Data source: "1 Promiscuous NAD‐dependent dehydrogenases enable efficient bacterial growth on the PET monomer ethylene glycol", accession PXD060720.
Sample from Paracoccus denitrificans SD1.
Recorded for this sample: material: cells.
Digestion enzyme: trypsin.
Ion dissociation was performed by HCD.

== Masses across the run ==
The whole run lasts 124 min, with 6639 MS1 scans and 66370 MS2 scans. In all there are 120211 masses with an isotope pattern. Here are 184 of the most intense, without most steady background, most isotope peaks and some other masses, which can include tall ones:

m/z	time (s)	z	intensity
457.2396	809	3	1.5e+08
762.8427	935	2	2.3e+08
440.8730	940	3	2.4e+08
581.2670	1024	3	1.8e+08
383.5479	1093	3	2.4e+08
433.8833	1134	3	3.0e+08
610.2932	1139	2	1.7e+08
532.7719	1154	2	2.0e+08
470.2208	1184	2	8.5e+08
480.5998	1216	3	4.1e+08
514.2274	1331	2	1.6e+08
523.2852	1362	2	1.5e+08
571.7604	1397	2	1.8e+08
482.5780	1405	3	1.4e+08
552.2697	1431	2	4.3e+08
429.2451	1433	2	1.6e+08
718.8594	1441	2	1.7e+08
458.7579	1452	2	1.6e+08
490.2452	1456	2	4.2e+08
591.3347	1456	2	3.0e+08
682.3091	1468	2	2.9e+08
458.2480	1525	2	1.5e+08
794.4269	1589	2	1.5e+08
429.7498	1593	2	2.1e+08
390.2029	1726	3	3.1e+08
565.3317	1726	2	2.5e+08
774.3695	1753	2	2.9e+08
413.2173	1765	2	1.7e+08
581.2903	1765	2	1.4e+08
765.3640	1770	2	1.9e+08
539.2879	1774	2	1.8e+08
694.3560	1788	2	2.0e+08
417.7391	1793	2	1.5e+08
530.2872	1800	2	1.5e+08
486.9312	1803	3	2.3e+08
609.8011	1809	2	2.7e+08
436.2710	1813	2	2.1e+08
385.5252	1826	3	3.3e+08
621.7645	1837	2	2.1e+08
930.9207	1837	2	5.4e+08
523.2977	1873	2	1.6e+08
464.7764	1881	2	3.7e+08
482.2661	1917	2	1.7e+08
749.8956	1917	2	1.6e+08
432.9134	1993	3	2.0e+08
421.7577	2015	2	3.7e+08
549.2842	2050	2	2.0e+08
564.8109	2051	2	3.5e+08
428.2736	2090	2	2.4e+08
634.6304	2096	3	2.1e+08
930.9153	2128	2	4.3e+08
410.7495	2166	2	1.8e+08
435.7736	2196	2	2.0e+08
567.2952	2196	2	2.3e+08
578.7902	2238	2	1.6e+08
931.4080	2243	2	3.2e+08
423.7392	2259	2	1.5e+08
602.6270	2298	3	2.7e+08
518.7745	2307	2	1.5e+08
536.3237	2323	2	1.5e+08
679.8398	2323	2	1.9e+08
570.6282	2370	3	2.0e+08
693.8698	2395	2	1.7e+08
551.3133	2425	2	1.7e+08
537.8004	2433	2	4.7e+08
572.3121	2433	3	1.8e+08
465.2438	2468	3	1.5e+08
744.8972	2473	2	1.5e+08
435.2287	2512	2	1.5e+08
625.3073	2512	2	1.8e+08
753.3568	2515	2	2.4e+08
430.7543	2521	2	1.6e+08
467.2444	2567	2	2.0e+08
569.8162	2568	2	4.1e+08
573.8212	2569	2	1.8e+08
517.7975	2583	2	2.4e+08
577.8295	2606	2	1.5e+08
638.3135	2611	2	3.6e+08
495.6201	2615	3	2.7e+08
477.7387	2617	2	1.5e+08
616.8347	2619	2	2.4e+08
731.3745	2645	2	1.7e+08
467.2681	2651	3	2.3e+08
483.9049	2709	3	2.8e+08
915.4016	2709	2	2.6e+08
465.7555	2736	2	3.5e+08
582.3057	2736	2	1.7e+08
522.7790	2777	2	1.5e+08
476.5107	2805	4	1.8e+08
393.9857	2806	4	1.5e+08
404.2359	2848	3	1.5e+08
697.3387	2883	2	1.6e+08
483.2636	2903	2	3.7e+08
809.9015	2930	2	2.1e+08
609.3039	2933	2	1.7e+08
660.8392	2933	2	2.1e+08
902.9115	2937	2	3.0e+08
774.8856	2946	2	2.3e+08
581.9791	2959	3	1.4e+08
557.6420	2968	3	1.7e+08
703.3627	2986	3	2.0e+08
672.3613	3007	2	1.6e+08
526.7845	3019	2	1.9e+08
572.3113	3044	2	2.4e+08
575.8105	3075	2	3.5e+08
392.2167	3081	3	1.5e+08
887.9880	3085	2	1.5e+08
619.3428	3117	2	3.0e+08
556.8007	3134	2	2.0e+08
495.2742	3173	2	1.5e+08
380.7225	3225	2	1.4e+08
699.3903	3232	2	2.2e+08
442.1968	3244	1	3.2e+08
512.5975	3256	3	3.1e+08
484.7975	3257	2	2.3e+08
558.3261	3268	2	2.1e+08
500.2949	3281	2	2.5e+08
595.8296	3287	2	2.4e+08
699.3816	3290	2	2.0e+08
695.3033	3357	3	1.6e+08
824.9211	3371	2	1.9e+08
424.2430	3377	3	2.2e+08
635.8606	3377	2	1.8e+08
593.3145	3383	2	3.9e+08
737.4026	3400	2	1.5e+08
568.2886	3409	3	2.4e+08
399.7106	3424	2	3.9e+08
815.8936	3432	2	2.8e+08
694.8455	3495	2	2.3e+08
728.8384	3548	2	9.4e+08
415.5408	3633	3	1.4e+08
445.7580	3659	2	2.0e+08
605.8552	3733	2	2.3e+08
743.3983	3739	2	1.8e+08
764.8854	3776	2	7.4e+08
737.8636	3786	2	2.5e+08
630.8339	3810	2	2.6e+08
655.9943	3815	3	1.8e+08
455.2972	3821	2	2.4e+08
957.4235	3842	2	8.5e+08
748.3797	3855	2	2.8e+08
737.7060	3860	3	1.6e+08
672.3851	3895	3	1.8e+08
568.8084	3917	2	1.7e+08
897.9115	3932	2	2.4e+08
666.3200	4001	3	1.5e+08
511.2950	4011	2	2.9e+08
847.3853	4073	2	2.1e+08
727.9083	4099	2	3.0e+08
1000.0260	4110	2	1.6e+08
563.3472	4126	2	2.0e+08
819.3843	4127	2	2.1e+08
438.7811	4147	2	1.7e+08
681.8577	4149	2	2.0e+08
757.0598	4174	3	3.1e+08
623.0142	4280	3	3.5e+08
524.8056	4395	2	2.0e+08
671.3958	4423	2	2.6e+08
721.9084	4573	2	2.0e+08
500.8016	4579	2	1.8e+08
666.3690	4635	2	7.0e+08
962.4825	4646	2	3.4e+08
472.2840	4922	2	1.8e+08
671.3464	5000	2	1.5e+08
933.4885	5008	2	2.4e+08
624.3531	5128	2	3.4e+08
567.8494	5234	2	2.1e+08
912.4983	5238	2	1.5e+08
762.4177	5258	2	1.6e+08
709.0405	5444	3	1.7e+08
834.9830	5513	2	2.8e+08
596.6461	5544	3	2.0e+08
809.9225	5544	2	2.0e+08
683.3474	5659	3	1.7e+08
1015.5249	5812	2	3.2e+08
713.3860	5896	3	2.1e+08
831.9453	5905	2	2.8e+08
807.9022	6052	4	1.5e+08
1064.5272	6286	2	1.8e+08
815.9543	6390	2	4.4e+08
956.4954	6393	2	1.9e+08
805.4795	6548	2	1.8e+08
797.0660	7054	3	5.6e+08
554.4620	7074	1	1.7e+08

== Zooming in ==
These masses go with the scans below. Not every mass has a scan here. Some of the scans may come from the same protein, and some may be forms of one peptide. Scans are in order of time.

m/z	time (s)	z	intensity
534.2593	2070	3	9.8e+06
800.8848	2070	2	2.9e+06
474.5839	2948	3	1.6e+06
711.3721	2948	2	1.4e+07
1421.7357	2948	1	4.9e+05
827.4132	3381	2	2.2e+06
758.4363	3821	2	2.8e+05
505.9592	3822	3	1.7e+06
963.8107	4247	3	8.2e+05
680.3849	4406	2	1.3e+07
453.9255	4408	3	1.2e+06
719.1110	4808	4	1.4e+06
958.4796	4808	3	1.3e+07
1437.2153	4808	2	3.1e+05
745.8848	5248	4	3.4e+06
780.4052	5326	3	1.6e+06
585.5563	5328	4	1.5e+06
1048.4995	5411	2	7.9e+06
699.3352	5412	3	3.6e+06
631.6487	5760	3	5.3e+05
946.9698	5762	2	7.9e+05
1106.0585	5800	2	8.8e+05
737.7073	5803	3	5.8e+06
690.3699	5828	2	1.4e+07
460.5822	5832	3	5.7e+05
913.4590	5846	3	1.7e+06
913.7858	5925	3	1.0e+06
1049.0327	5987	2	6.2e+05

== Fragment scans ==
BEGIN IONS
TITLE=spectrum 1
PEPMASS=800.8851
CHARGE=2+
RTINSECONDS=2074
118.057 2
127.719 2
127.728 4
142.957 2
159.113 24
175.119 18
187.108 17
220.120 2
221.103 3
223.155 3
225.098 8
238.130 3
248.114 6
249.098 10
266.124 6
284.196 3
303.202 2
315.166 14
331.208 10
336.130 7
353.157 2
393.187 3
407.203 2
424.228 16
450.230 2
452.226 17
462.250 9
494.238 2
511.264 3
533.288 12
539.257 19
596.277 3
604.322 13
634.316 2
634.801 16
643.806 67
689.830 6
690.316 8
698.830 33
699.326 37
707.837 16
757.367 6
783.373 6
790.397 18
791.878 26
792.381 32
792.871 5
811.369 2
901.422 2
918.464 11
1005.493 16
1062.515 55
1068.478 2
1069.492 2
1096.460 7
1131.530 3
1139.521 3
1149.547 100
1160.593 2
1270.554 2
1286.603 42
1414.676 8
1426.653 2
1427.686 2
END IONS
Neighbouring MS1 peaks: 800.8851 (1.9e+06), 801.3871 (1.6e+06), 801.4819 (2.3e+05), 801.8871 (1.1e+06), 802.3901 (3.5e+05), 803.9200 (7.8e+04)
Peptide matches:
* SVQHSGSQWAAMGVR, probability 99%
Assignments:
  159.113 a2
  175.119 y1
  187.108 b2
  225.098 internal-HS
  238.130 internal-QH-CO
  266.124 internal-QH
  315.166 b3
  331.208 y3
  353.157 internal-QHS
  424.228 a4
  452.226 b4
  462.250 y4
  511.264 a5
  533.288 y5
  539.257 b5
  596.277 b6
  604.322 y6
  634.801 y12-H2O^2
  643.806 y12^2
  698.830 y13-H2O^2
  699.326 y13-NH3^2
  707.837 y13^2
  757.367 y14^2
  783.373 a8
  790.397 y7
  791.878 prec-H2O^2
  792.381 prec-H2O^2 iso1
  811.369 b8
  918.464 y8
  1005.493 y9
  1062.515 y10
  1068.478 b10
  1131.530 y11-H2O
  1139.521 b11
  1149.547 y11
  1270.554 b12
  1286.603 y12
  1414.676 y13
  1426.653 b14

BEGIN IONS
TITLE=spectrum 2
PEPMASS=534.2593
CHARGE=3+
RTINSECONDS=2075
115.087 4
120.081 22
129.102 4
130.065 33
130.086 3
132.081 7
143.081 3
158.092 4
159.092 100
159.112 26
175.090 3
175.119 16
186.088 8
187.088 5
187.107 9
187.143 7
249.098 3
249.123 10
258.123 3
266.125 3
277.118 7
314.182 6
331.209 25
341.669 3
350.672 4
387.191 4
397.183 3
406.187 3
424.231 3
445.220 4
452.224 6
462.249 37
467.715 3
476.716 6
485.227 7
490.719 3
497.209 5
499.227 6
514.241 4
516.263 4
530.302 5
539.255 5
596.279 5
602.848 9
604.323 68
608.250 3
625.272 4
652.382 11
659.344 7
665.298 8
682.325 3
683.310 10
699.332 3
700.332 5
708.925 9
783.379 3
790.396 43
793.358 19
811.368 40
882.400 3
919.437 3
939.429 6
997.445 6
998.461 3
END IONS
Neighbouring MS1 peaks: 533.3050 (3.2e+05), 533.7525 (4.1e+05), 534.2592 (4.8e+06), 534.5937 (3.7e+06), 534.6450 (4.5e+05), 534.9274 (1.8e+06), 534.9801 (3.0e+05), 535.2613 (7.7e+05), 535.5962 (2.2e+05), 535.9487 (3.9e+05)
Same neutral mass as scan 1, in a different charge state and at about the same time. Recurring here: scan 1's b5, b6, b8, y1, y3, y4, y6 and y7.
Peptide matches:
* SVQHSGSQWAAMGVR, probability 99%
Assignments:
  115.087 internal-AA-CO
  143.081 internal-AA
  158.092 y1-NH3
  159.092 imm W
  159.112 a2
  175.119 y1
  187.107 b2
  258.123 internal-WA
  266.125 internal-QH
  314.182 y3-NH3
  331.209 y3
  387.191 y7-NH3^2
  397.183 b8-H2O^2
  406.187 b8^2
  424.231 a4
  445.220 y4-NH3
  452.224 b4
  462.249 y4
  490.719 b9-NH3^2
  499.227 b9^2
  516.263 y5-NH3
  539.255 b5
  596.279 b6
  604.323 y6
  665.298 b7-H2O
  683.310 b7
  790.396 y7
  793.358 b8-H2O
  811.368 b8
  997.445 b9

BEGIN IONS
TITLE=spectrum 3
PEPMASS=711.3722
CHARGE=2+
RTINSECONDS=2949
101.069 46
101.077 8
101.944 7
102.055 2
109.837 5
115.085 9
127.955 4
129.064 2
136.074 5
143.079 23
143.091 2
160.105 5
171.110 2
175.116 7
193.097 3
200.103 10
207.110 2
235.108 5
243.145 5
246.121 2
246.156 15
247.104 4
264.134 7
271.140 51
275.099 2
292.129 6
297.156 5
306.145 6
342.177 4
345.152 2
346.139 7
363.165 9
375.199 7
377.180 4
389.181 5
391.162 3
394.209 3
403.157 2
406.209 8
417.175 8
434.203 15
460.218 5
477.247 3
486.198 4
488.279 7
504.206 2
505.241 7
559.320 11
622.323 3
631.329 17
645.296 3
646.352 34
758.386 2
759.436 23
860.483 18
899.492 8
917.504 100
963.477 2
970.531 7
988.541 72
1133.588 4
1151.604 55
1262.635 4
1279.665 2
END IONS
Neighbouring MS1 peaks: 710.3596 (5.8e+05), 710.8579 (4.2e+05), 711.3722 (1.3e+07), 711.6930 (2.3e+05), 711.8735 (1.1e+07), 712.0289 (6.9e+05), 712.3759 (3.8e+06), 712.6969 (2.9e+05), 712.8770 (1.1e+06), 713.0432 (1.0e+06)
Peptide matches:
* AAQYAGTLSAIEAR, probability 99%
Assignments:
  101.069 imm Q
  102.055 imm E
  115.085 a2
  136.074 imm Y
  143.079 b2
  175.116 y1
  200.103 internal-AQ
  235.108 internal-YA
  243.145 a3
  246.156 y2
  264.134 internal-QY-CO
  271.140 b3
  292.129 internal-QY
  363.165 internal-AQY
  375.199 y3
  406.209 a4
  417.175 b4-NH3
  434.203 b4
  477.247 a5
  488.279 y4
  505.241 b5
  559.320 y5
  631.329 y12-H2O^2
  645.296 b7-H2O
  646.352 y6
  758.386 b8-H2O
  759.436 y7
  860.483 y8
  899.492 y9-H2O
  917.504 y9
  970.531 y10-H2O
  988.541 y10
  1133.588 y11-H2O
  1151.604 y11
  1262.635 y12-NH3
  1279.665 y12

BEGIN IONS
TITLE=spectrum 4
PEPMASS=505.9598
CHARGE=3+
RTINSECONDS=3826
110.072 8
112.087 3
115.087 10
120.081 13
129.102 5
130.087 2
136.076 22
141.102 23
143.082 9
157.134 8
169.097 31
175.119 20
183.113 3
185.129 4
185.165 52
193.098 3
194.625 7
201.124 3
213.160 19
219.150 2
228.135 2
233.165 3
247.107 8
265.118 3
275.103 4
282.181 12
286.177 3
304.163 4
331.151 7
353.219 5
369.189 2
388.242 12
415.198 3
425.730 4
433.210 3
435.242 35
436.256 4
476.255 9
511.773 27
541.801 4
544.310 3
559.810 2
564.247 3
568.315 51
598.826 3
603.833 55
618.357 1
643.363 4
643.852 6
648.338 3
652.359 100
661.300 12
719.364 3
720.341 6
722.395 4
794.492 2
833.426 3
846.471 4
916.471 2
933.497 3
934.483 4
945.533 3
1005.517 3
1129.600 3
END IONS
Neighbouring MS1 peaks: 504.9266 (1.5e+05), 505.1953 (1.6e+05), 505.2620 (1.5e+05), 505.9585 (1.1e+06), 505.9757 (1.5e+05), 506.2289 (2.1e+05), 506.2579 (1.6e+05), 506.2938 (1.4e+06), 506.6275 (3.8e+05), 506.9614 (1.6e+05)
Peptide matches:
* IVPALATLAYDGRR, probability 99%
Assignments:
  112.087 imm R-NH3
  136.076 imm Y
  141.102 internal-PA-CO
  157.134 internal-AL-CO
  169.097 internal-PA
  175.119 y1
  185.129 internal-AL
  185.165 a2
  194.625 y3^2
  213.160 b2
  282.181 internal-PAL
  286.177 internal-LAT
  353.219 internal-PALA
  369.189 y6^2
  388.242 y3
  425.730 y7^2
  435.242 y12^3
  476.255 y8^2
  511.773 y9^2
  568.315 y10^2
  603.833 y11^2
  643.852 y12-NH3^2
  652.359 y12^2
  719.364 y6-H2O
  720.341 y6-NH3
  833.426 y7-NH3
  933.497 y8-H2O
  934.483 y8-NH3
  1005.517 y9-NH3

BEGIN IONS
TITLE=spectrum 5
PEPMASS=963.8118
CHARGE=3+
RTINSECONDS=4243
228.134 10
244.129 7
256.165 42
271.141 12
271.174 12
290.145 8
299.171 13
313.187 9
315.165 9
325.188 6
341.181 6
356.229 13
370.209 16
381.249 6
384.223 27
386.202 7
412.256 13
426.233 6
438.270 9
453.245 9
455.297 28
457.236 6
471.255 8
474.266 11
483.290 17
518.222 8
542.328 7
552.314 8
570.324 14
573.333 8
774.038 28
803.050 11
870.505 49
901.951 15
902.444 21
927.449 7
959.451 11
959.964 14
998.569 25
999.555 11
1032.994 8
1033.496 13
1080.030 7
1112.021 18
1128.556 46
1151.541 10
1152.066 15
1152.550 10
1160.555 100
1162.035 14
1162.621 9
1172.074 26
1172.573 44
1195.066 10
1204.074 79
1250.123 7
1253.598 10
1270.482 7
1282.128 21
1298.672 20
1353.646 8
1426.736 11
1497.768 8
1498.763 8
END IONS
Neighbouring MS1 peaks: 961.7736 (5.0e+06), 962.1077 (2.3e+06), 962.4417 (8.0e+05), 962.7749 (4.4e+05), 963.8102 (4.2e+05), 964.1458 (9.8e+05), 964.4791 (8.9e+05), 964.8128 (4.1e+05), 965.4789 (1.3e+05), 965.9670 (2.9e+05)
Peptide matches:
* ALAAGVSPGTFDSAM(ox)AGAHYQPSIVALDR, probability 99%
Assignments:
  228.134 internal-AGV
  244.129 internal-GVS
  256.165 b3
  290.145 y2
  299.171 internal-AAGV
  313.187 internal-LAAG
  315.165 internal-AGVS
  341.181 internal-GVSP
  356.229 a5
  384.223 b5
  386.202 y3-NH3
  426.233 internal-QPSI
  455.297 a6
  457.236 y4-NH3
  474.266 y4
  483.290 b6
  518.222 internal-PGTFD
  542.328 a7
  552.314 b7-H2O
  570.324 b7
  573.333 y5
  870.505 y8
  901.951 y17^2
  959.451 y18^2
  998.569 y9
  1032.994 y19^2
  1033.496 y19^2 iso1
  1080.030 y21-CH4SO^2
  1112.021 y21^2
  1128.556 y22-CH4SO^2
  1151.541 y22-H2O^2
  1160.555 y22^2
  1172.074 y23-CH4SO^2
  1172.573 y23-CH4SO^2 iso1
  1195.066 y23-H2O^2
  1204.074 y23^2
  1253.598 y24^2
  1282.128 y25^2
  1298.672 y11
  1426.736 y13
  1497.768 y14
  1498.763 y14 iso1

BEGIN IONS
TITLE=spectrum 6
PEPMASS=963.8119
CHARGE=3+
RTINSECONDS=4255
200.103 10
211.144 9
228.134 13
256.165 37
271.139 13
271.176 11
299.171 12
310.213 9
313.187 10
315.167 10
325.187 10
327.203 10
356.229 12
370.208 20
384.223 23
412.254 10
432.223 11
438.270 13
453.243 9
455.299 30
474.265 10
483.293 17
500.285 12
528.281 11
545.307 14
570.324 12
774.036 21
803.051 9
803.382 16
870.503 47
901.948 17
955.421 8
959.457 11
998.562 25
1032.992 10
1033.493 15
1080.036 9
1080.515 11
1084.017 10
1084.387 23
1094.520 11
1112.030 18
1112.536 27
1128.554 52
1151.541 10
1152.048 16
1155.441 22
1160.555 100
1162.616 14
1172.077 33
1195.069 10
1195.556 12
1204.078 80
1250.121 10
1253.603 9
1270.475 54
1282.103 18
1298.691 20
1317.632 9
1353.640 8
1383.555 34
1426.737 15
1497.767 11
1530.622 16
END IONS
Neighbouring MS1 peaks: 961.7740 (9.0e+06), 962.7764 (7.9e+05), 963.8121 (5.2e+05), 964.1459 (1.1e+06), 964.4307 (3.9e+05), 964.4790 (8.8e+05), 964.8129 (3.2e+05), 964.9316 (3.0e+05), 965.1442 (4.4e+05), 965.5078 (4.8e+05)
Same precursor as scan 5 and at about the same time. The peaks in common include that scan's y17^2, y18^2, y19^2, y21^2, y22^2, y23^2, y24^2 and y25^2.
Peptide matches:
* ALAAGVSPGTFDSAM(ox)AGAHYQPSIVALDR, probability 99%
Assignments:
  200.103 internal-AAG
  228.134 internal-AGV
  256.165 b3
  299.171 internal-AAGV
  313.187 internal-LAAG
  315.167 internal-AGVS
  327.203 b4
  356.229 a5
  384.223 b5
  455.299 a6
  474.265 y4
  483.293 b6
  570.324 b7
  870.503 y8
  901.948 y17^2
  959.457 y18^2
  998.562 y9
  1032.992 y19^2
  1033.493 y19^2 iso1
  1112.030 y21^2
  1112.536 y21^2 iso1
  1128.554 y22-CH4SO^2
  1151.541 y22-H2O^2
  1152.048 y22-NH3^2
  1160.555 y22^2
  1172.077 y23-CH4SO^2
  1195.069 y23-H2O^2
  1195.556 y23-NH3^2
  1204.078 y23^2
  1250.121 y25-CH4SO^2
  1253.603 y24^2
  1282.103 y25^2
  1298.691 y11
  1317.632 y26^2
  1426.737 y13
  1497.767 y14

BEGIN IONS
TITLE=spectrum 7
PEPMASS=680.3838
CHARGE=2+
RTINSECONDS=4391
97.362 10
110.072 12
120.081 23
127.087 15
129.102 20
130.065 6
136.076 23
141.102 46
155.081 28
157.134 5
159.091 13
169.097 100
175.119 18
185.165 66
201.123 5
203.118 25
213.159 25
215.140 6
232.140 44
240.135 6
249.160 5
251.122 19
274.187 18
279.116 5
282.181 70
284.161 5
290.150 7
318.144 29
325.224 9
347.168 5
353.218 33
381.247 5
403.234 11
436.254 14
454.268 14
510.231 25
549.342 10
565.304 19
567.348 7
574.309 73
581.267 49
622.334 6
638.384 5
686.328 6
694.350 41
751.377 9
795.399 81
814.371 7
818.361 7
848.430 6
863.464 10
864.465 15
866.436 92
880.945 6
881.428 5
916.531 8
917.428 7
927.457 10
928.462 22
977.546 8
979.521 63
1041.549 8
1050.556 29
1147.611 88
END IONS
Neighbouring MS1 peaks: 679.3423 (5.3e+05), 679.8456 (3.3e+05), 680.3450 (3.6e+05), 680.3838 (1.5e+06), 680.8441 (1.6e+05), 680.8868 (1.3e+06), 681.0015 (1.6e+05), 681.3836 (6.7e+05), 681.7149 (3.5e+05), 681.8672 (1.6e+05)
Relative to scan 4, this peptide measures about 156.10 Da lighter. Recurring here: scan 4's b2 and y1. Shifted by that mass, divided by the ion's charge: that scan's y3 to 232.140 (y2 here), y12^2 to 574.309 (y11^2 here).
Peptide matches:
* IVPALATLAYDGR, probability 99%
Assignments:
  136.076 imm Y
  141.102 internal-PA-CO
  169.097 internal-PA
  175.119 y1
  185.165 a2
  213.159 b2
  215.140 internal-TL
  232.140 y2
  282.181 internal-PAL
  347.168 y3
  353.218 internal-PALA
  381.247 b4
  454.268 internal-PALAT
  510.231 y4
  565.304 y11-H2O^2
  567.348 internal-PALATL
  574.309 y11^2
  581.267 y5
  694.350 y6
  795.399 y7
  848.430 y8-H2O
  866.436 y8
  979.521 y9
  1050.556 y10
  1147.611 y11

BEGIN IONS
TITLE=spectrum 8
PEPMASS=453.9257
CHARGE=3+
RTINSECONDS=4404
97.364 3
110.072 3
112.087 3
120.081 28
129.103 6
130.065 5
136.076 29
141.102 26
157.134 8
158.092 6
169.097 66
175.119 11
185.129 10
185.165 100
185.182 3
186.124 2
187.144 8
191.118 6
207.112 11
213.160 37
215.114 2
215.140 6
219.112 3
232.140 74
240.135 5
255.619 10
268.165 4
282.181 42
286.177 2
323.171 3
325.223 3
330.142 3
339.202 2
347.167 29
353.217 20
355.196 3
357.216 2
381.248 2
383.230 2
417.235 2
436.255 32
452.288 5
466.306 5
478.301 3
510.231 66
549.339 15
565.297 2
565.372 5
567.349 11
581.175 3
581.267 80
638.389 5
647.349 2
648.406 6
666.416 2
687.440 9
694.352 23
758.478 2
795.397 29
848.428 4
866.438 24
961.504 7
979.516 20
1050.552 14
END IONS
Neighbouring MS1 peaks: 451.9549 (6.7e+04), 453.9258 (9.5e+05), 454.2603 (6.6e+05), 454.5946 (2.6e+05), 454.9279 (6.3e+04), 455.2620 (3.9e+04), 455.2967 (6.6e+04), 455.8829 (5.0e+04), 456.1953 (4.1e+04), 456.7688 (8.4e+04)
Same neutral mass as scan 7, in a different charge state and at about the same time. Shared peaks include scan 7's y3, y4, y5, y6, y7, y8, y9 and y10.
Peptide matches:
* IVPALATLAYDGR, probability 99%
Assignments:
  112.087 imm R-NH3
  136.076 imm Y
  141.102 internal-PA-CO
  157.134 internal-AL-CO
  158.092 y1-NH3
  169.097 internal-PA
  175.119 y1
  185.129 internal-AL
  185.165 a2
  187.144 internal-TL-CO
  213.160 b2
  215.114 y2-NH3
  215.140 internal-TL
  232.140 y2
  255.619 y4^2
  268.165 internal-VPA
  282.181 internal-PAL
  286.177 internal-LAT
  330.142 y3-NH3
  347.167 y3
  353.217 internal-PALA
  357.216 internal-ALAT
  381.248 b4
  510.231 y4
  565.297 y11-H2O^2
  565.372 b6
  567.349 internal-PALATL
  581.267 y5
  648.406 b7-H2O
  666.416 b7
  694.352 y6
  795.397 y7
  848.428 y8-H2O
  866.438 y8
  961.504 y9-H2O
  979.516 y9
  1050.552 y10

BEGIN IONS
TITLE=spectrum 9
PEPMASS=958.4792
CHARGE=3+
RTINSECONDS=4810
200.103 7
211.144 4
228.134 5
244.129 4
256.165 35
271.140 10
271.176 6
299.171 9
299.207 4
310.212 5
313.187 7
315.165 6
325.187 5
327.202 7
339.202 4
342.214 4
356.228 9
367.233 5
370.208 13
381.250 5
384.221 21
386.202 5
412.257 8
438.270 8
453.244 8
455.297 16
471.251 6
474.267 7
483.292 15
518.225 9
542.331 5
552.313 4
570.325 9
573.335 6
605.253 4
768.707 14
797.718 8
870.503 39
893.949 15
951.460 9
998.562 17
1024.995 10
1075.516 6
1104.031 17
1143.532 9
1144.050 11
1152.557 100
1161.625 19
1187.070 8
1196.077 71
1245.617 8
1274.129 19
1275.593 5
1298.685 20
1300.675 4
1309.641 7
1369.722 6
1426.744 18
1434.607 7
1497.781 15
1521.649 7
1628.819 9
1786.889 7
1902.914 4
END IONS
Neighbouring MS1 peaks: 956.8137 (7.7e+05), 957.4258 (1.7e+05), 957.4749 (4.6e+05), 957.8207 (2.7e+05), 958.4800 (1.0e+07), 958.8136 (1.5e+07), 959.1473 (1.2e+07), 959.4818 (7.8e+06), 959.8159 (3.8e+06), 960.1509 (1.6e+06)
Against scan 5, this peptide measures about 16.00 Da lighter. Shared peaks include scan 5's b7, y4, y5, y8, y9, y11, y13 and y14. Moved by the same mass, divided by the ion's charge: that scan's y17^2 to 893.949, y18^2 to 951.460, y19^2 to 1024.995, y21^2 to 1104.031, y22^2 to 1152.557.
Peptide matches:
* ALAAGVSPGTFDSAMAGAHYQPSIVALDR, probability 99%
Assignments:
  200.103 internal-AAG
  228.134 internal-AGV
  244.129 internal-GVS
  256.165 b3
  299.171 internal-AAGV
  299.207 a4
  313.187 internal-LAAG
  315.165 internal-AGVS
  327.202 b4
  356.228 a5
  384.221 b5
  386.202 y3-NH3
  455.297 a6
  474.267 y4
  483.292 b6
  518.225 internal-PGTFD
  542.331 a7
  552.313 b7-H2O
  570.325 b7
  573.335 y5
  605.253 internal-PGTFDS
  870.503 y8
  893.949 y17^2
  951.460 y18^2
  998.562 y9
  1024.995 y19^2
  1075.516 y20^2
  1104.031 y21^2
  1144.050 y22-NH3^2
  1152.557 y22^2
  1161.625 y10
  1187.070 y23-H2O^2
  1196.077 y23^2
  1245.617 b14
  1274.129 y25^2
  1298.685 y11
  1309.641 y26^2
  1369.722 y12
  1426.744 y13
  1497.781 y14
  1628.819 y15
  1786.889 y17

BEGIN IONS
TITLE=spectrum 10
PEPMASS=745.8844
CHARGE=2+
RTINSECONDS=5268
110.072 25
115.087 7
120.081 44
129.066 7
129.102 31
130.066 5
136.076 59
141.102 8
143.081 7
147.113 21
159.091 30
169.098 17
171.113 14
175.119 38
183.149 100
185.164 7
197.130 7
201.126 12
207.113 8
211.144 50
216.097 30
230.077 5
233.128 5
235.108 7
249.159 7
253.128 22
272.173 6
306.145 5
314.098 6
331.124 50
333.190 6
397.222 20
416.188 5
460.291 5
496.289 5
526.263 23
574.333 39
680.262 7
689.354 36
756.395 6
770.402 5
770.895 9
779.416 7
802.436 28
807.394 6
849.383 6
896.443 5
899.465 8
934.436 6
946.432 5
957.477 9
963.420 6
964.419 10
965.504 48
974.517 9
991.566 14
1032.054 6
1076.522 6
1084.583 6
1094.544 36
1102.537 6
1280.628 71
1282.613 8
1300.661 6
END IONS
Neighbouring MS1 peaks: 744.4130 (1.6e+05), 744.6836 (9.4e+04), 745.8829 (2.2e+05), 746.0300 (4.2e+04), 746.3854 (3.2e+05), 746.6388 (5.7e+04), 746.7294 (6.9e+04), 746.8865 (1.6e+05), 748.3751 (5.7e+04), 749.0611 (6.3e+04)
Peptide matches:
* PIWEYLDGAIGTR, probability 99%
Assignments:
  129.066 internal-GA
  136.076 imm Y
  159.091 imm W
  171.113 internal-IG
  175.119 y1
  183.149 a2
  211.144 b2
  333.190 y3
  397.222 b3
  526.263 b4
  574.333 y6
  689.354 y7
  802.436 y8
  965.504 y9
  1076.522 y10-H2O
  1094.544 y10
  1280.628 y11

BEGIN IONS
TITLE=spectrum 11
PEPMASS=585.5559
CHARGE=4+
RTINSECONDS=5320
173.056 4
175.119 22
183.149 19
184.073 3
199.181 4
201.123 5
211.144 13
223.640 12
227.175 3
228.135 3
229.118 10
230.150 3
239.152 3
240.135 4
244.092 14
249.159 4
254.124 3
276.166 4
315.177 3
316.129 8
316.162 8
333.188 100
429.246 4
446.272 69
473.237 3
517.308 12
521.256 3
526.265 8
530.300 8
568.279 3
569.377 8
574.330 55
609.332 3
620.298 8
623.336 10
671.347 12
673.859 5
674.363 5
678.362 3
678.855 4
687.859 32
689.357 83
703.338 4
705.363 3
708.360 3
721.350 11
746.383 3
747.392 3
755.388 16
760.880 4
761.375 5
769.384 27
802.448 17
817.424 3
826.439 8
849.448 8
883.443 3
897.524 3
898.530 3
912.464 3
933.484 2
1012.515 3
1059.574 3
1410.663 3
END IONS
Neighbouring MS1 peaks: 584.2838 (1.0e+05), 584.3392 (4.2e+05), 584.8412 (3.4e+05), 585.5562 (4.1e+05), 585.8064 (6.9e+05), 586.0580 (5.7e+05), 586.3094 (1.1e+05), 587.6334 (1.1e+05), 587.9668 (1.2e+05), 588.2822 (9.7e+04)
Against scan 10, this peptide measures about 848.44 Da heavier. The peaks in common include that scan's y1, y3, y6, y7 and y8. Shifted by that mass: scan 10's b2 to 1059.574 (b9 here).
Peptide matches:
* KQSEFTKPIWEYLDGAIGTR, probability 99%
Assignments:
  173.056 internal-DG
  175.119 y1
  183.149 internal-PI-CO
  201.123 internal-LD-CO
  211.144 internal-PI
  223.640 y4^2
  229.118 internal-LD
  230.150 internal-TK
  239.152 b2-H2O
  240.135 b2-NH3
  244.092 internal-DGA
  276.166 y2
  315.177 y3-H2O
  316.129 internal-WE
  316.162 y3-NH3
  333.188 y3
  429.246 y4-NH3
  446.272 y4
  473.237 b4
  517.308 y5
  526.265 internal-PIWE
  530.300 b9^2
  574.330 y6
  620.298 b5
  623.336 b10^2
  671.347 y7-H2O
  678.855 b11-H2O^2
  687.859 b11^2
  689.357 y7
  703.338 b6-H2O
  721.350 b6
  760.880 b12-NH3^2
  761.375 b12-NH3^2 iso1
  769.384 b12^2
  802.448 y8
  817.424 b13-NH3^2
  849.448 b7
  883.443 b14^2
  1059.574 b9

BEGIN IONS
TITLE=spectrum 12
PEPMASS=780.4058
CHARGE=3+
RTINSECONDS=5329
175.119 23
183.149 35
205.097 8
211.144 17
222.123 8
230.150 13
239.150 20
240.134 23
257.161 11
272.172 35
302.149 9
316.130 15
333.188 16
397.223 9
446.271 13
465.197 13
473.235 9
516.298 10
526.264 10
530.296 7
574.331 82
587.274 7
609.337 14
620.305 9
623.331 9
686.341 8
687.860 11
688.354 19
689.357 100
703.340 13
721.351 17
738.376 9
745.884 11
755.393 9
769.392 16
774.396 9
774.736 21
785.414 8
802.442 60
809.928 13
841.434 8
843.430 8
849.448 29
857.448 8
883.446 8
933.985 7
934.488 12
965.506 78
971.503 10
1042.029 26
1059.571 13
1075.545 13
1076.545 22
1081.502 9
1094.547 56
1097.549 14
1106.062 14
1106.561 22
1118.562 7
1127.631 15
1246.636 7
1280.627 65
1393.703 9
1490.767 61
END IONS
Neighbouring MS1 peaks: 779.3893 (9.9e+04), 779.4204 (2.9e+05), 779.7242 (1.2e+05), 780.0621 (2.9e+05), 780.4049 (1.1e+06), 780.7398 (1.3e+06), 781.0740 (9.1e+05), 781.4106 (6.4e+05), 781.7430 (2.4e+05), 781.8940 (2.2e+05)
The same neutral mass as scan 11, at another charge and at about the same time. Shared peaks include scan 11's b12^2, b14^2, y1, y3, y4, y6, y7 and y8.
Peptide matches:
* KQSEFTKPIWEYLDGAIGTR, probability 99%
Assignments:
  175.119 y1
  183.149 internal-PI-CO
  211.144 internal-PI
  230.150 internal-TK
  239.150 b2-H2O
  240.134 b2-NH3
  257.161 b2
  316.130 internal-WE
  333.188 y3
  397.223 internal-PIW
  446.271 y4
  465.197 internal-SEFT
  473.235 b4
  526.264 internal-PIWE
  530.296 b9^2
  574.331 y6
  620.305 b5
  623.331 b10^2
  687.860 b11^2
  688.354 y12-H2O^2
  689.357 y7
  703.340 b6-H2O
  721.351 b6
  745.884 y13^2
  769.392 b12^2
  774.396 prec-H2O^3
  774.736 prec-NH3^3
  785.414 y8-NH3
  802.442 y8
  809.928 y14^2
  849.448 b7
  883.446 b14^2
  933.985 y16^2
  934.488 y16^2 iso1
  965.506 y9
  1042.029 y18^2
  1076.545 y10-H2O
  1094.547 y10
  1097.549 y19-NH3^2
  1106.062 y19^2
  1106.561 y19^2 iso1
  1280.627 y11
  1393.703 y12
  1490.767 y13

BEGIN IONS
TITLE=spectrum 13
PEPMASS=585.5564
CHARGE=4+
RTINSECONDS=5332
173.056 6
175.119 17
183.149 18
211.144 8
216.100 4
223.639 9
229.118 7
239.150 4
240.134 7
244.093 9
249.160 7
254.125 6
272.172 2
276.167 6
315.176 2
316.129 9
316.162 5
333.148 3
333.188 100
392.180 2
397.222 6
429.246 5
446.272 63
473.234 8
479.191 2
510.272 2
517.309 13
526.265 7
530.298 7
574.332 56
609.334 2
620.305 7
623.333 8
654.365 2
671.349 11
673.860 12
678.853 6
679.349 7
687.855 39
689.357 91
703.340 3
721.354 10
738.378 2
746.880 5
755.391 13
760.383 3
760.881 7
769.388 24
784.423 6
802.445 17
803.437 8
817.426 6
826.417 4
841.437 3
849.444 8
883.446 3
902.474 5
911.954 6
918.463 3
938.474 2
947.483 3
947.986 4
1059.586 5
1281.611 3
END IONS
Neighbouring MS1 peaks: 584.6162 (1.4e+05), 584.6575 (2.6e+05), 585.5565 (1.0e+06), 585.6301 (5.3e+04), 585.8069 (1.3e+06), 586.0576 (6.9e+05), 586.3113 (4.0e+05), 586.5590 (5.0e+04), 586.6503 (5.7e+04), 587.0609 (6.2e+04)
Same neutral mass as scan 12, in a different charge state and at about the same time. Shared peaks include that scan's b12^2, b14^2, y1, y3, y4, y6, y7 and y8.
Peptide matches:
* KQSEFTKPIWEYLDGAIGTR, probability 99%
Assignments:
  173.056 internal-DG
  175.119 y1
  183.149 internal-PI-CO
  211.144 internal-PI
  216.100 internal-QS
  223.639 y4^2
  229.118 internal-LD
  239.150 b2-H2O
  240.134 b2-NH3
  244.093 internal-DGA
  276.167 y2
  315.176 y3-H2O
  316.129 internal-WE
  316.162 y3-NH3
  333.188 y3
  392.180 internal-YLD
  397.222 internal-PIW
  429.246 y4-NH3
  446.272 y4
  473.234 b4
  479.191 internal-WEY
  517.309 y5
  526.265 internal-PIWE
  530.298 b9^2
  574.332 y6
  620.305 b5
  623.333 b10^2
  671.349 y7-H2O
  678.853 b11-H2O^2
  679.349 b11-NH3^2
  687.855 b11^2
  689.357 y7
  703.340 b6-H2O
  721.354 b6
  760.383 b12-H2O^2
  760.881 b12-NH3^2
  769.388 b12^2
  784.423 y8-H2O
  802.445 y8
  817.426 b13-NH3^2
  849.444 b7
  883.446 b14^2
  911.954 b15^2
  938.474 b16-H2O^2
  947.483 b16^2
  947.986 b16^2 iso1
  1059.586 b9

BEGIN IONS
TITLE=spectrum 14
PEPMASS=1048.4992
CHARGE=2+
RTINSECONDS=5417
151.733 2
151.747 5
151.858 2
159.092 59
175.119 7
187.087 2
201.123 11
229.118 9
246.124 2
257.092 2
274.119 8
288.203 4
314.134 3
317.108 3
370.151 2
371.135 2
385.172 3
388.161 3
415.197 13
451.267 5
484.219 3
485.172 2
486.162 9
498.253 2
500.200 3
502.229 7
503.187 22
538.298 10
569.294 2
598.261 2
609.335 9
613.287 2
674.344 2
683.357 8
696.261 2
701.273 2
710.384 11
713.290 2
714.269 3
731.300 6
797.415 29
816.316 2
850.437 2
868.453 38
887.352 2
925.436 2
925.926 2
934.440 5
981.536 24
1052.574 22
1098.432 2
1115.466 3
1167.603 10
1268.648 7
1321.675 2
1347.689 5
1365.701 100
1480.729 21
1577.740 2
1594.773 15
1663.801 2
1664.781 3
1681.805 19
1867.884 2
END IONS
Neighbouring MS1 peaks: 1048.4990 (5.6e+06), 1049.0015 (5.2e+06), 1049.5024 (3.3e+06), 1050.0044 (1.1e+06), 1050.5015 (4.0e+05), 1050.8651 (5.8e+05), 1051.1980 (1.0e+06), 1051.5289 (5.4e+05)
Peptide matches:
* DIWSNDPTDALASTASYLR, probability 99%
Assignments:
  159.092 imm W
  175.119 y1
  201.123 a2
  229.118 b2
  246.124 internal-WS-CO
  274.119 internal-WS
  288.203 y2
  314.134 internal-DPT
  317.108 internal-SND
  370.151 internal-WSN-H2O
  385.172 internal-PTDA
  388.161 internal-WSN
  415.197 b3
  451.267 y3
  484.219 b4-H2O
  498.253 internal-PTDAL
  502.229 b4
  503.187 internal-WSND
  538.298 y4
  569.294 internal-PTDALA
  598.261 b5-H2O
  609.335 y5
  674.344 y13-H2O^2
  683.357 y13^2
  710.384 y6
  713.290 b6-H2O
  714.269 b6-NH3
  731.300 b6
  797.415 y7
  850.437 y8-H2O
  868.453 y8
  925.436 y17-H2O^2
  925.926 y17-NH3^2
  934.440 y17^2
  981.536 y9
  1052.574 y10
  1098.432 b10-NH3
  1115.466 b10
  1167.603 y11
  1268.648 y12
  1347.689 y13-H2O
  1365.701 y13
  1480.729 y14
  1577.740 y15-NH3
  1594.773 y15
  1663.801 y16-H2O
  1664.781 y16-NH3
  1681.805 y16
  1867.884 y17

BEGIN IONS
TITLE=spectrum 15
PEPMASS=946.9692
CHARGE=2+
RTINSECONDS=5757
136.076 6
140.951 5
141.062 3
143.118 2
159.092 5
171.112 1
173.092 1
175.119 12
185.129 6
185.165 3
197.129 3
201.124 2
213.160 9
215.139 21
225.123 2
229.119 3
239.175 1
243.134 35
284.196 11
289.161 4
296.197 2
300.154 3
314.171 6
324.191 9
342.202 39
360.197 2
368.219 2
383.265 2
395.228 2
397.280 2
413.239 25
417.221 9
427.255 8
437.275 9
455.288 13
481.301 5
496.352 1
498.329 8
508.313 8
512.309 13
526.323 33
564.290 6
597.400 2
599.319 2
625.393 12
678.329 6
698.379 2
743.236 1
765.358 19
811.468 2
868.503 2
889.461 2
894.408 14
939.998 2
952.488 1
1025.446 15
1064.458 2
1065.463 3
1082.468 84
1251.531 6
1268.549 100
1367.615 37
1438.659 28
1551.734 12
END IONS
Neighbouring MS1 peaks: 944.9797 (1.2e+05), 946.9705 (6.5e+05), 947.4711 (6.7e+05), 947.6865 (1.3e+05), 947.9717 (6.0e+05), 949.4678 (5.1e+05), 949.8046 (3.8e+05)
Peptide matches:
* EIVLAVWGMESNFGANR, probability 99%
Assignments:
  143.118 internal-AV-CO
  159.092 imm W
  171.112 internal-AV
  175.119 y1
  185.129 internal-LA
  185.165 internal-IV-CO
  213.160 internal-IV
  215.139 a2
  225.123 b2-H2O
  243.134 b2
  284.196 internal-VLA
  289.161 y2
  324.191 b3-H2O
  342.202 b3
  360.197 y3
  383.265 internal-VLAV
  397.280 internal-IVLA
  417.221 y4
  437.275 b4-H2O
  455.288 b4
  498.329 a5
  508.313 b5-H2O
  526.323 b5
  564.290 y5
  597.400 a6
  625.393 b6
  678.329 y6
  765.358 y7
  811.468 b7
  868.503 b8
  894.408 y8
  1025.446 y9
  1064.458 y10-H2O
  1082.468 y10
  1251.531 y11-NH3
  1268.549 y11
  1367.615 y12
  1438.659 y13
  1551.734 y14

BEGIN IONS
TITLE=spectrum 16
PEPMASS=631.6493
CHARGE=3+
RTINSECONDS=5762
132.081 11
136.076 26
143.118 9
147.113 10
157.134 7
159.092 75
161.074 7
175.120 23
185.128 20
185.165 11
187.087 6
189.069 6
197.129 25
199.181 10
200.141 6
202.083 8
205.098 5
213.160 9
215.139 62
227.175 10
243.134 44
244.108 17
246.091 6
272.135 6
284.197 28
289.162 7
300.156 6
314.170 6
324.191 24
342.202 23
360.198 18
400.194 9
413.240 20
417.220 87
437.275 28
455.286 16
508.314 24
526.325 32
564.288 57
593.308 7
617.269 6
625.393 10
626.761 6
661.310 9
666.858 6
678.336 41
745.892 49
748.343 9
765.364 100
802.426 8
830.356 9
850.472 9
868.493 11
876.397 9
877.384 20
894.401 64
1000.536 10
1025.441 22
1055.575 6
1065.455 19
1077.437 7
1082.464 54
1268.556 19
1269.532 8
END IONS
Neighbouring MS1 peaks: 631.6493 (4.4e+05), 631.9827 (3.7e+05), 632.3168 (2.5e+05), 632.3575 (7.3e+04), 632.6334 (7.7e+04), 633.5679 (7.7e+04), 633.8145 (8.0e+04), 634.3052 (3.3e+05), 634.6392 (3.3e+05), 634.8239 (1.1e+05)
Same neutral mass as scan 15, at another charge and at about the same time. Shared peaks include scan 15's y4, y5, y6, y7, y8, y9, y10 and y11.
Peptide matches:
* EIVLAVWGMESNFGANR, probability 99%
Assignments:
  157.134 internal-LA-CO
  159.092 imm W
  161.074 internal-GM-CO
  175.120 y1
  185.128 internal-LA
  185.165 internal-IV-CO
  189.069 internal-GM
  202.083 internal-SN
  205.098 internal-FG
  213.160 internal-IV
  215.139 a2
  243.134 b2
  244.108 internal-WG
  272.135 y2-NH3
  284.197 internal-VLA
  289.162 y2
  324.191 b3-H2O
  342.202 b3
  360.198 y3
  400.194 y4-NH3
  417.220 y4
  437.275 b4-H2O
  455.286 b4
  508.314 b5-H2O
  526.325 b5
  564.288 y5
  625.393 b6
  661.310 y6-NH3
  678.336 y6
  748.343 y7-NH3
  765.364 y7
  850.472 b8-H2O
  868.493 b8
  876.397 y8-H2O
  877.384 y8-NH3
  894.401 y8
  1025.441 y9
  1065.455 y10-NH3
  1082.464 y10
  1268.556 y11

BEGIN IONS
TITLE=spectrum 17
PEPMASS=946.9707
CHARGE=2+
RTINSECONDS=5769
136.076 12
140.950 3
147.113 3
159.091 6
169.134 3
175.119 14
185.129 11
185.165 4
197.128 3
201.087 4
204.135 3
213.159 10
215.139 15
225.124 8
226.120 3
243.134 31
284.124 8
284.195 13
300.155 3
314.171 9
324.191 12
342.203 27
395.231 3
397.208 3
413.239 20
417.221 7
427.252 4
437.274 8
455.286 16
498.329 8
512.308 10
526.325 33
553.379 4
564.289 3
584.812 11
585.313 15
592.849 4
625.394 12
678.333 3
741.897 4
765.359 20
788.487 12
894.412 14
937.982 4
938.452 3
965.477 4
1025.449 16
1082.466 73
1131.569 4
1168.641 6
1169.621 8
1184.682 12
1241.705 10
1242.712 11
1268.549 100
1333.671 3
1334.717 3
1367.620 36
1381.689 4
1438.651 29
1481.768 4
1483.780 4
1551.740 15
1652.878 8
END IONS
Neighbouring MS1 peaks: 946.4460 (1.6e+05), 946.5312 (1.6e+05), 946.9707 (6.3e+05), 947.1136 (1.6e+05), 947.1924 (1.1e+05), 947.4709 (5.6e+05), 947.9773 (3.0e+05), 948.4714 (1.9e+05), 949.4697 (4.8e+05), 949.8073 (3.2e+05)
The same neutral mass as scan 16, in a different charge state and at about the same time. Recurring here: scan 16's y4, y5, y6, y7, y8, y9, y10 and y11.
Peptide matches:
* EIVLAVWGMESNFGANR, probability 99%
Assignments:
  159.091 imm W
  175.119 y1
  185.129 internal-LA
  185.165 internal-IV-CO
  213.159 internal-IV
  215.139 a2
  225.124 b2-H2O
  243.134 b2
  284.195 internal-VLA
  324.191 b3-H2O
  342.203 b3
  417.221 y4
  437.274 b4-H2O
  455.286 b4
  498.329 a5
  526.325 b5
  564.289 y5
  625.394 b6
  678.333 y6
  765.359 y7
  894.412 y8
  938.452 prec-NH3^2
  1025.449 y9
  1082.466 y10
  1268.549 y11
  1367.620 y12
  1438.651 y13
  1551.740 y14

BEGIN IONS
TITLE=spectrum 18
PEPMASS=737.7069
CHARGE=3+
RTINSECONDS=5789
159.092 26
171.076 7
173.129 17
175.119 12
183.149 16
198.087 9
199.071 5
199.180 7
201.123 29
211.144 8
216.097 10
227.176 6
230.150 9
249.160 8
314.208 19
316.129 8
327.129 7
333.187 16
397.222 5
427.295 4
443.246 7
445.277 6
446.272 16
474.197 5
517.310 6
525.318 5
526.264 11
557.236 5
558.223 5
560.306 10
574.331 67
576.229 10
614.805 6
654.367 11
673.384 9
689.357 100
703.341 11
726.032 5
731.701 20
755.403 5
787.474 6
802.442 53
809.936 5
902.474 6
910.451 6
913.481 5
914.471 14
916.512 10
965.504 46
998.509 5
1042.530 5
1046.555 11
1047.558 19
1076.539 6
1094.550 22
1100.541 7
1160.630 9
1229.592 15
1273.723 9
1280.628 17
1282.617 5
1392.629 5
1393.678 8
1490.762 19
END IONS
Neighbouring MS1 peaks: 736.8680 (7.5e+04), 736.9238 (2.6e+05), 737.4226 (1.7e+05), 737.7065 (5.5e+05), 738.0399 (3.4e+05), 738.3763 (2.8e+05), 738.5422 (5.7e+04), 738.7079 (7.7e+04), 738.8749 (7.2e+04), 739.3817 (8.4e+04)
Relative to scan 11, this peptide measures about 128.10 Da lighter. The peaks in common include scan 11's y1, y3, y4, y5, y6, y7 and y8.
Peptide matches:
* QSEFTKPIWEYLDGAIGTR, probability 99%
Assignments:
  159.092 imm W
  175.119 y1
  183.149 internal-PI-CO
  198.087 b2-H2O
  199.071 b2-NH3
  211.144 internal-PI
  216.097 b2
  230.150 internal-TK
  316.129 internal-WE
  327.129 b3-H2O
  333.187 y3
  397.222 internal-PIW
  446.272 y4
  474.197 b4-H2O
  517.310 y5
  525.318 internal-KPIW
  526.264 internal-PIWE
  574.331 y6
  576.229 b5-NH3
  614.805 b10-H2O^2
  689.357 y7
  703.341 b6-H2O
  731.701 prec-H2O^3
  802.442 y8
  809.936 y14^2
  913.481 b8-H2O
  965.504 y9
  998.509 y17^2
  1076.539 y10-H2O
  1094.550 y10
  1100.541 b9-NH3
  1229.592 b10-NH3
  1280.628 y11
  1490.762 y13

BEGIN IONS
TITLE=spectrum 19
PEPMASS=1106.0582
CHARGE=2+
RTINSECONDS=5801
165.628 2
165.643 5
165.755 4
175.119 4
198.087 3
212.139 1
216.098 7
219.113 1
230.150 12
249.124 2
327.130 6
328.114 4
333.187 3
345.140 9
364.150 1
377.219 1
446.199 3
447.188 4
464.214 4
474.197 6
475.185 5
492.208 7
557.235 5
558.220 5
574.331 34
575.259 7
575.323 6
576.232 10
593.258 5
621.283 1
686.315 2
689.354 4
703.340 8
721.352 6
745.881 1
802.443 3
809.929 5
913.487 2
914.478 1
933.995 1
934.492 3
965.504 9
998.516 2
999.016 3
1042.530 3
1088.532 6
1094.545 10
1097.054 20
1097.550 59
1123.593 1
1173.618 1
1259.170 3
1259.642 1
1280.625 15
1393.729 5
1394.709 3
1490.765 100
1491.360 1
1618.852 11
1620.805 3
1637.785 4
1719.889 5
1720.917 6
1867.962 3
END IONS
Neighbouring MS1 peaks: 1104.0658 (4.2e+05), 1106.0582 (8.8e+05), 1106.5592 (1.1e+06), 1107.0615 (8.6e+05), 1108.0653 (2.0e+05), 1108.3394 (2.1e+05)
The same neutral mass as scan 18, at another charge and at about the same time. Recurring here: scan 18's y7, y8, y9, y10, y11, y13, y14^2 and y17^2.
Peptide matches:
* QSEFTKPIWEYLDGAIGTR, probability 99%
Assignments:
  175.119 y1
  198.087 b2-H2O
  212.139 internal-TK-H2O
  216.098 b2
  230.150 internal-TK
  249.124 internal-FT
  327.130 b3-H2O
  328.114 b3-NH3
  333.187 y3
  345.140 b3
  364.150 internal-SEF
  377.219 internal-FTK
  464.214 a4
  474.197 b4-H2O
  475.185 b4-NH3
  492.208 b4
  574.331 y6
  576.232 b5-NH3
  593.258 b5
  689.354 y7
  703.340 b6-H2O
  721.352 b6
  745.881 y13^2
  802.443 y8
  809.929 y14^2
  913.487 b8-H2O
  933.995 y16^2
  934.492 y16^2 iso1
  965.504 y9
  998.516 y17^2
  999.016 y17^2 iso1
  1094.545 y10
  1097.054 prec-H2O^2
  1097.550 prec-NH3^2
  1280.625 y11
  1490.765 y13
  1618.852 y14
  1637.785 b13
  1719.889 y15

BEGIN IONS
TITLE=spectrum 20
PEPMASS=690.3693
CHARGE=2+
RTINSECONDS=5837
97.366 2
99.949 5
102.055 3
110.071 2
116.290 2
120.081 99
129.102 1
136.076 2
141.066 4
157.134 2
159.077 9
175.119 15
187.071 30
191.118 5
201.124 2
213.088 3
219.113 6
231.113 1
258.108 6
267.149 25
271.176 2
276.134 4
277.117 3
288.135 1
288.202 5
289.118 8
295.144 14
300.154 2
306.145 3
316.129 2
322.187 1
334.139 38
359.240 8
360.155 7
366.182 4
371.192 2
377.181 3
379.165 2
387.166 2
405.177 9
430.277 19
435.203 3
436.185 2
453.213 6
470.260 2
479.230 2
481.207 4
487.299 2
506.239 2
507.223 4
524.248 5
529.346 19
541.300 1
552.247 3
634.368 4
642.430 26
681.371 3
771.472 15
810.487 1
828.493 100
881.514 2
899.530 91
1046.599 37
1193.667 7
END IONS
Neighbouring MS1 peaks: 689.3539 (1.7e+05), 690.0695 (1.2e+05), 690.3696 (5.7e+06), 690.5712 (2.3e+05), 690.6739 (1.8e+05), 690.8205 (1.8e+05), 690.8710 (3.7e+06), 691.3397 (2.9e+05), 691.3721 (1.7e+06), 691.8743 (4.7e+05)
Peptide matches:
* GEFFAGELVAALR, probability 99%
Assignments:
  102.055 imm E
  120.081 imm F
  159.077 a2
  175.119 y1
  187.071 b2
  191.118 internal-FA-CO
  219.113 internal-FA
  258.108 internal-AGE
  267.149 internal-FF-CO
  271.176 y2-NH3
  276.134 internal-FAG
  277.117 internal-EF
  288.202 y2
  295.144 internal-FF
  300.154 internal-GEL
  306.145 a3
  316.129 b3-H2O
  334.139 b3
  359.240 y3
  366.182 internal-FFA
  371.192 internal-AGEL
  405.177 internal-FAGE
  430.277 y4
  453.213 a4
  481.207 b4
  524.248 a5
  529.346 y5
  552.247 b5
  642.430 y6
  681.371 prec-H2O^2
  771.472 y7
  810.487 y8-H2O
  828.493 y8
  881.514 y9-H2O
  899.530 y9
  1046.599 y10
  1193.667 y11

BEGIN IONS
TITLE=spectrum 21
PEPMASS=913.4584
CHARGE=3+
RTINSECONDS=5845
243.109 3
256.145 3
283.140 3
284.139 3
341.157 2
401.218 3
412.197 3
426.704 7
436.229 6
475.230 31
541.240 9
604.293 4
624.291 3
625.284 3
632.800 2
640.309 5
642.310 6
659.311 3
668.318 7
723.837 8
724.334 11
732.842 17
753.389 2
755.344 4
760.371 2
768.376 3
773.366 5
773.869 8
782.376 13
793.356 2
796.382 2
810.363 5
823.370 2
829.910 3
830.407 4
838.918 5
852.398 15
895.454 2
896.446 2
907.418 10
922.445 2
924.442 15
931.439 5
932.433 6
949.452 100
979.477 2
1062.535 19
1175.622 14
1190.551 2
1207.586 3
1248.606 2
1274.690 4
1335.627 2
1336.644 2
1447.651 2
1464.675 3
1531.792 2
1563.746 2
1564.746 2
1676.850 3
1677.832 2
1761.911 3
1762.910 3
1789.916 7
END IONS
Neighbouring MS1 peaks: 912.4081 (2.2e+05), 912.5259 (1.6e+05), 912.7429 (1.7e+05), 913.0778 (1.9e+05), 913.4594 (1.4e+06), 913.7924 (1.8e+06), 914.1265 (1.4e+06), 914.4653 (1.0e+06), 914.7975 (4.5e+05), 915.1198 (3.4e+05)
Peptide matches:
* QNGWRPGQPWGAEVILPPGFDFNR, probability 99%
Assignments:
  243.109 b2
  256.145 internal-PW-CO
  283.140 internal-PGQ
  284.139 internal-PW
  412.197 internal-QPW
  426.704 y7^2
  436.229 y3
  475.230 y8^2
  541.240 internal-PWGAE
  604.293 b10^2
  625.284 b5-NH3
  632.800 b11^2
  640.309 internal-PWGAEV
  642.310 b5
  659.311 b12-H2O^2
  668.318 b12^2
  723.837 b13-H2O^2
  724.334 b13-NH3^2
  732.842 b13^2
  755.344 y6
  773.366 b14-H2O^2
  773.869 b14-NH3^2
  782.376 b14^2
  796.382 b7
  829.910 b15-H2O^2
  830.407 b15-NH3^2
  838.918 b15^2
  852.398 y7
  895.454 b16^2
  896.446 a8
  907.418 b8-NH3
  924.442 b8
  931.439 y8-H2O
  932.433 y8-NH3
  949.452 y8
  1062.535 y9
  1175.622 y10
  1190.551 b10-NH3
  1274.690 y11
  1335.627 b12
  1447.651 b13-NH3
  1464.675 b13
  1531.792 y14
  1563.746 b14
  1564.746 b14 iso1
  1761.911 a16
  1762.910 a16 iso1
  1789.916 b16

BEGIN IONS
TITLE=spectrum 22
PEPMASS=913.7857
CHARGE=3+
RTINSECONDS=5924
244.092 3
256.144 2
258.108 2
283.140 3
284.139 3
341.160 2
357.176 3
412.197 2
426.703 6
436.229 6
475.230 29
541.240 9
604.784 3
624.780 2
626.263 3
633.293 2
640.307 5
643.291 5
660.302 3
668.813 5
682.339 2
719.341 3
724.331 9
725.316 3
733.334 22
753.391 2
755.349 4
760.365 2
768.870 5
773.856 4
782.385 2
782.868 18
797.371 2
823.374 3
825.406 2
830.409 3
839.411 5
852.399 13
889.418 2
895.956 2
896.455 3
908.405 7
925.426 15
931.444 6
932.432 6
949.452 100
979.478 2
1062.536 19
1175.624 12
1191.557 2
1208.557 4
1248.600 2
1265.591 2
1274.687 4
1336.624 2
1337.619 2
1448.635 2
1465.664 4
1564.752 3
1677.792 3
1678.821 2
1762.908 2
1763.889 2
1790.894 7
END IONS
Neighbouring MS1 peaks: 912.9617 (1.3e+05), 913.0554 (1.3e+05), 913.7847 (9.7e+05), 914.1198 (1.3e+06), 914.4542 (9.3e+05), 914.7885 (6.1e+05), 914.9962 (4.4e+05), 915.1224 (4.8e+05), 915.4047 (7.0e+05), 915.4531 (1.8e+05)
Against scan 21, the neutral mass is about 0.98 Da heavier. The peaks in common include scan 21's y6, y7, y7^2, y8, y8^2, y9, y10 and y11. Shifted by that mass, divided by the ion's charge: that scan's b2 to 244.092, b5 to 643.291, b7 to 797.371, b8 to 925.426, b10^2 to 604.784.
Peptide matches:
* QN(deam)GWRPGQPWGAEVILPPGFDFNR, probability 99%
Assignments:
  244.092 b2
  256.144 internal-PW-CO
  258.108 internal-GAE
  283.140 internal-PGQ
  284.139 internal-PW
  341.160 internal-PWG
  357.176 internal-GAEV
  412.197 internal-QPW
  426.703 y7^2
  436.229 y3
  475.230 y8^2
  541.240 internal-PWGAE
  604.784 b10^2
  624.780 b11-NH3^2
  626.263 b5-NH3
  633.293 b11^2
  640.307 internal-PWGAEV
  643.291 b5
  660.302 b12-NH3^2
  668.813 b12^2
  724.331 b13-H2O^2
  733.334 b13^2
  755.349 y6
  773.856 b14-H2O^2
  782.868 b14^2
  797.371 b7
  830.409 b15-H2O^2
  839.411 b15^2
  852.399 y7
  895.956 b16^2
  896.455 b16^2 iso1
  908.405 b8-NH3
  925.426 b8
  931.444 y8-H2O
  932.432 y8-NH3
  949.452 y8
  1062.536 y9
  1175.624 y10
  1208.557 b10
  1265.591 b11
  1274.687 y11
  1336.624 b12
  1337.619 b12 iso1
  1448.635 b13-NH3
  1465.664 b13
  1762.908 a16
  1790.894 b16

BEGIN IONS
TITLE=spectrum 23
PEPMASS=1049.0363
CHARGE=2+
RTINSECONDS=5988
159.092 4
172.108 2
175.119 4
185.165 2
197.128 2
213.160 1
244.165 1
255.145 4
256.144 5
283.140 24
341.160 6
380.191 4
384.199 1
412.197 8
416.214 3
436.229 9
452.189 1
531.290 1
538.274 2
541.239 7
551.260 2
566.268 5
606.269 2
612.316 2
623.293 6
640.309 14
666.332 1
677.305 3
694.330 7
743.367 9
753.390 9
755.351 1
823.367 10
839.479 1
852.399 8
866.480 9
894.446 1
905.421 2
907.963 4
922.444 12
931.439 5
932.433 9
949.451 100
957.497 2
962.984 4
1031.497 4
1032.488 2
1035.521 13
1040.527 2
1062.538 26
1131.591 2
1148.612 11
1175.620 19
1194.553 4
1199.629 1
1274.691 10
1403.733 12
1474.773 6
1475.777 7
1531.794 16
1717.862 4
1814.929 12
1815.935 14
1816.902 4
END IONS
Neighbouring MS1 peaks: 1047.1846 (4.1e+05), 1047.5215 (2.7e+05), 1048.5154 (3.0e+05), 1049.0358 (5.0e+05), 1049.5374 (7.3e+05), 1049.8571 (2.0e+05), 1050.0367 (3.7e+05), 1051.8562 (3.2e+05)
Compared with scan 21, the neutral mass is about 641.30 Da lighter. The peaks in common include that scan's y3, y6, y7, y8, y9, y10, y11 and y14. Shifted by that mass: that scan's b8 to 283.140 (b3 here), b12 to 694.330 (b7 here), b13 to 823.367 (b8 here), b14 to 922.444 (b9 here), b16 to 1148.612 (b11 here).
Peptide matches:
* PGQPWGAEVILPPGFDFNR, probability 90%
Assignments:
  159.092 imm W
  175.119 y1
  185.165 internal-VI-CO
  213.160 internal-VI
  255.145 a3
  283.140 b3
  341.160 internal-PWG
  380.191 b4
  412.197 internal-QPW
  436.229 y3
  538.274 a5
  541.239 internal-PWGAE
  551.260 y4
  566.268 b5
  606.269 b6-NH3
  623.293 b6
  640.309 internal-PWGAEV
  666.332 a7
  677.305 b7-NH3
  694.330 b7
  755.351 y6
  823.367 b8
  852.399 y7
  894.446 a9
  905.421 b9-NH3
  907.963 y16^2
  922.444 b9
  931.439 y8-H2O
  932.433 y8-NH3
  949.451 y8
  962.984 y17-H2O^2
  1035.521 b10
  1040.527 prec-NH3^2
  1062.538 y9
  1131.591 b11-NH3
  1148.612 b11
  1175.620 y10
  1274.691 y11
  1403.733 y12
  1474.773 y13
  1475.777 y13 iso1
  1531.794 y14
  1717.862 y15
  1814.929 y16
  1815.935 y16 iso1

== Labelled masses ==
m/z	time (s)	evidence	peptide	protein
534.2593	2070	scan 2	SVQHSGSQWAAMGVR	Lytic murein transglycosylase (A1B503)
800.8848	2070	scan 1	SVQHSGSQWAAMGVR	Lytic murein transglycosylase (A1B503)
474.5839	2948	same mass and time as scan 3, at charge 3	AAQYAGTLSAIEAR	Lytic murein transglycosylase (A1B503)
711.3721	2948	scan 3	AAQYAGTLSAIEAR	Lytic murein transglycosylase (A1B503)
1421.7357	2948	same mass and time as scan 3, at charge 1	AAQYAGTLSAIEAR	Lytic murein transglycosylase (A1B503)
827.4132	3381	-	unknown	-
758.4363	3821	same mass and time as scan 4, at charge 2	IVPALATLAYDGRR	Lytic murein transglycosylase (A1B503)
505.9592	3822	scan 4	IVPALATLAYDGRR	Lytic murein transglycosylase (A1B503)
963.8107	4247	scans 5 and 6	ALAAGVSPGTFDSAM(ox)AGAHYQPSIVALDR	Lytic murein transglycosylase (A1B503)
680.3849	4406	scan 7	IVPALATLAYDGR	Lytic murein transglycosylase (A1B503)
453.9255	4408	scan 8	IVPALATLAYDGR	Lytic murein transglycosylase (A1B503)
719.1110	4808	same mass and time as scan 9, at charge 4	ALAAGVSPGTFDSAMAGAHYQPSIVALDR	Lytic murein transglycosylase (A1B503)
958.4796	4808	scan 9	ALAAGVSPGTFDSAMAGAHYQPSIVALDR	Lytic murein transglycosylase (A1B503)
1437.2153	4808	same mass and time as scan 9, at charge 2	ALAAGVSPGTFDSAMAGAHYQPSIVALDR	Lytic murein transglycosylase (A1B503)
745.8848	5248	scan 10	PIWEYLDGAIGTR	Lytic murein transglycosylase (A1B503)
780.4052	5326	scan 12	KQSEFTKPIWEYLDGAIGTR	Lytic murein transglycosylase (A1B503)
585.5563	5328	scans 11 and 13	KQSEFTKPIWEYLDGAIGTR	Lytic murein transglycosylase (A1B503)
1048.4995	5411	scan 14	DIWSNDPTDALASTASYLR	Lytic murein transglycosylase (A1B503)
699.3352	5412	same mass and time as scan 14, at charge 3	DIWSNDPTDALASTASYLR	Lytic murein transglycosylase (A1B503)
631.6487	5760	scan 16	EIVLAVWGMESNFGANR	Lytic murein transglycosylase (A1B503)
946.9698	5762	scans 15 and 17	EIVLAVWGMESNFGANR	Lytic murein transglycosylase (A1B503)
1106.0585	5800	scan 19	QSEFTKPIWEYLDGAIGTR	Lytic murein transglycosylase (A1B503)
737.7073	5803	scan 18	QSEFTKPIWEYLDGAIGTR	Lytic murein transglycosylase (A1B503)
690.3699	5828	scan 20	GEFFAGELVAALR	Lytic murein transglycosylase (A1B503)
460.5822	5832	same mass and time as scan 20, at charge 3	GEFFAGELVAALR	Lytic murein transglycosylase (A1B503)
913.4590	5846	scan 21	QNGWRPGQPWGAEVILPPGFDFNR	Lytic murein transglycosylase (A1B503)
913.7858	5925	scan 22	QN(deam)GWRPGQPWGAEVILPPGFDFNR	Lytic murein transglycosylase (A1B503)
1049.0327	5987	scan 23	PGQPWGAEVILPPGFDFNR	Lytic murein transglycosylase (A1B503)

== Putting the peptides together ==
- Scans 1, 2, 3, 4, 5, 6, 7, 8, 9, 10, 11, 12, 13, 14, 15, 16, 17, 18, 19, 20, 21, 22 and 23: 13 peptides of Lytic murein transglycosylase (Pden_2510, A1B503). These scans cover residues 63-111, 119-132, 138-154, 159-185, 229-271 and 275-289 of its 417 residues.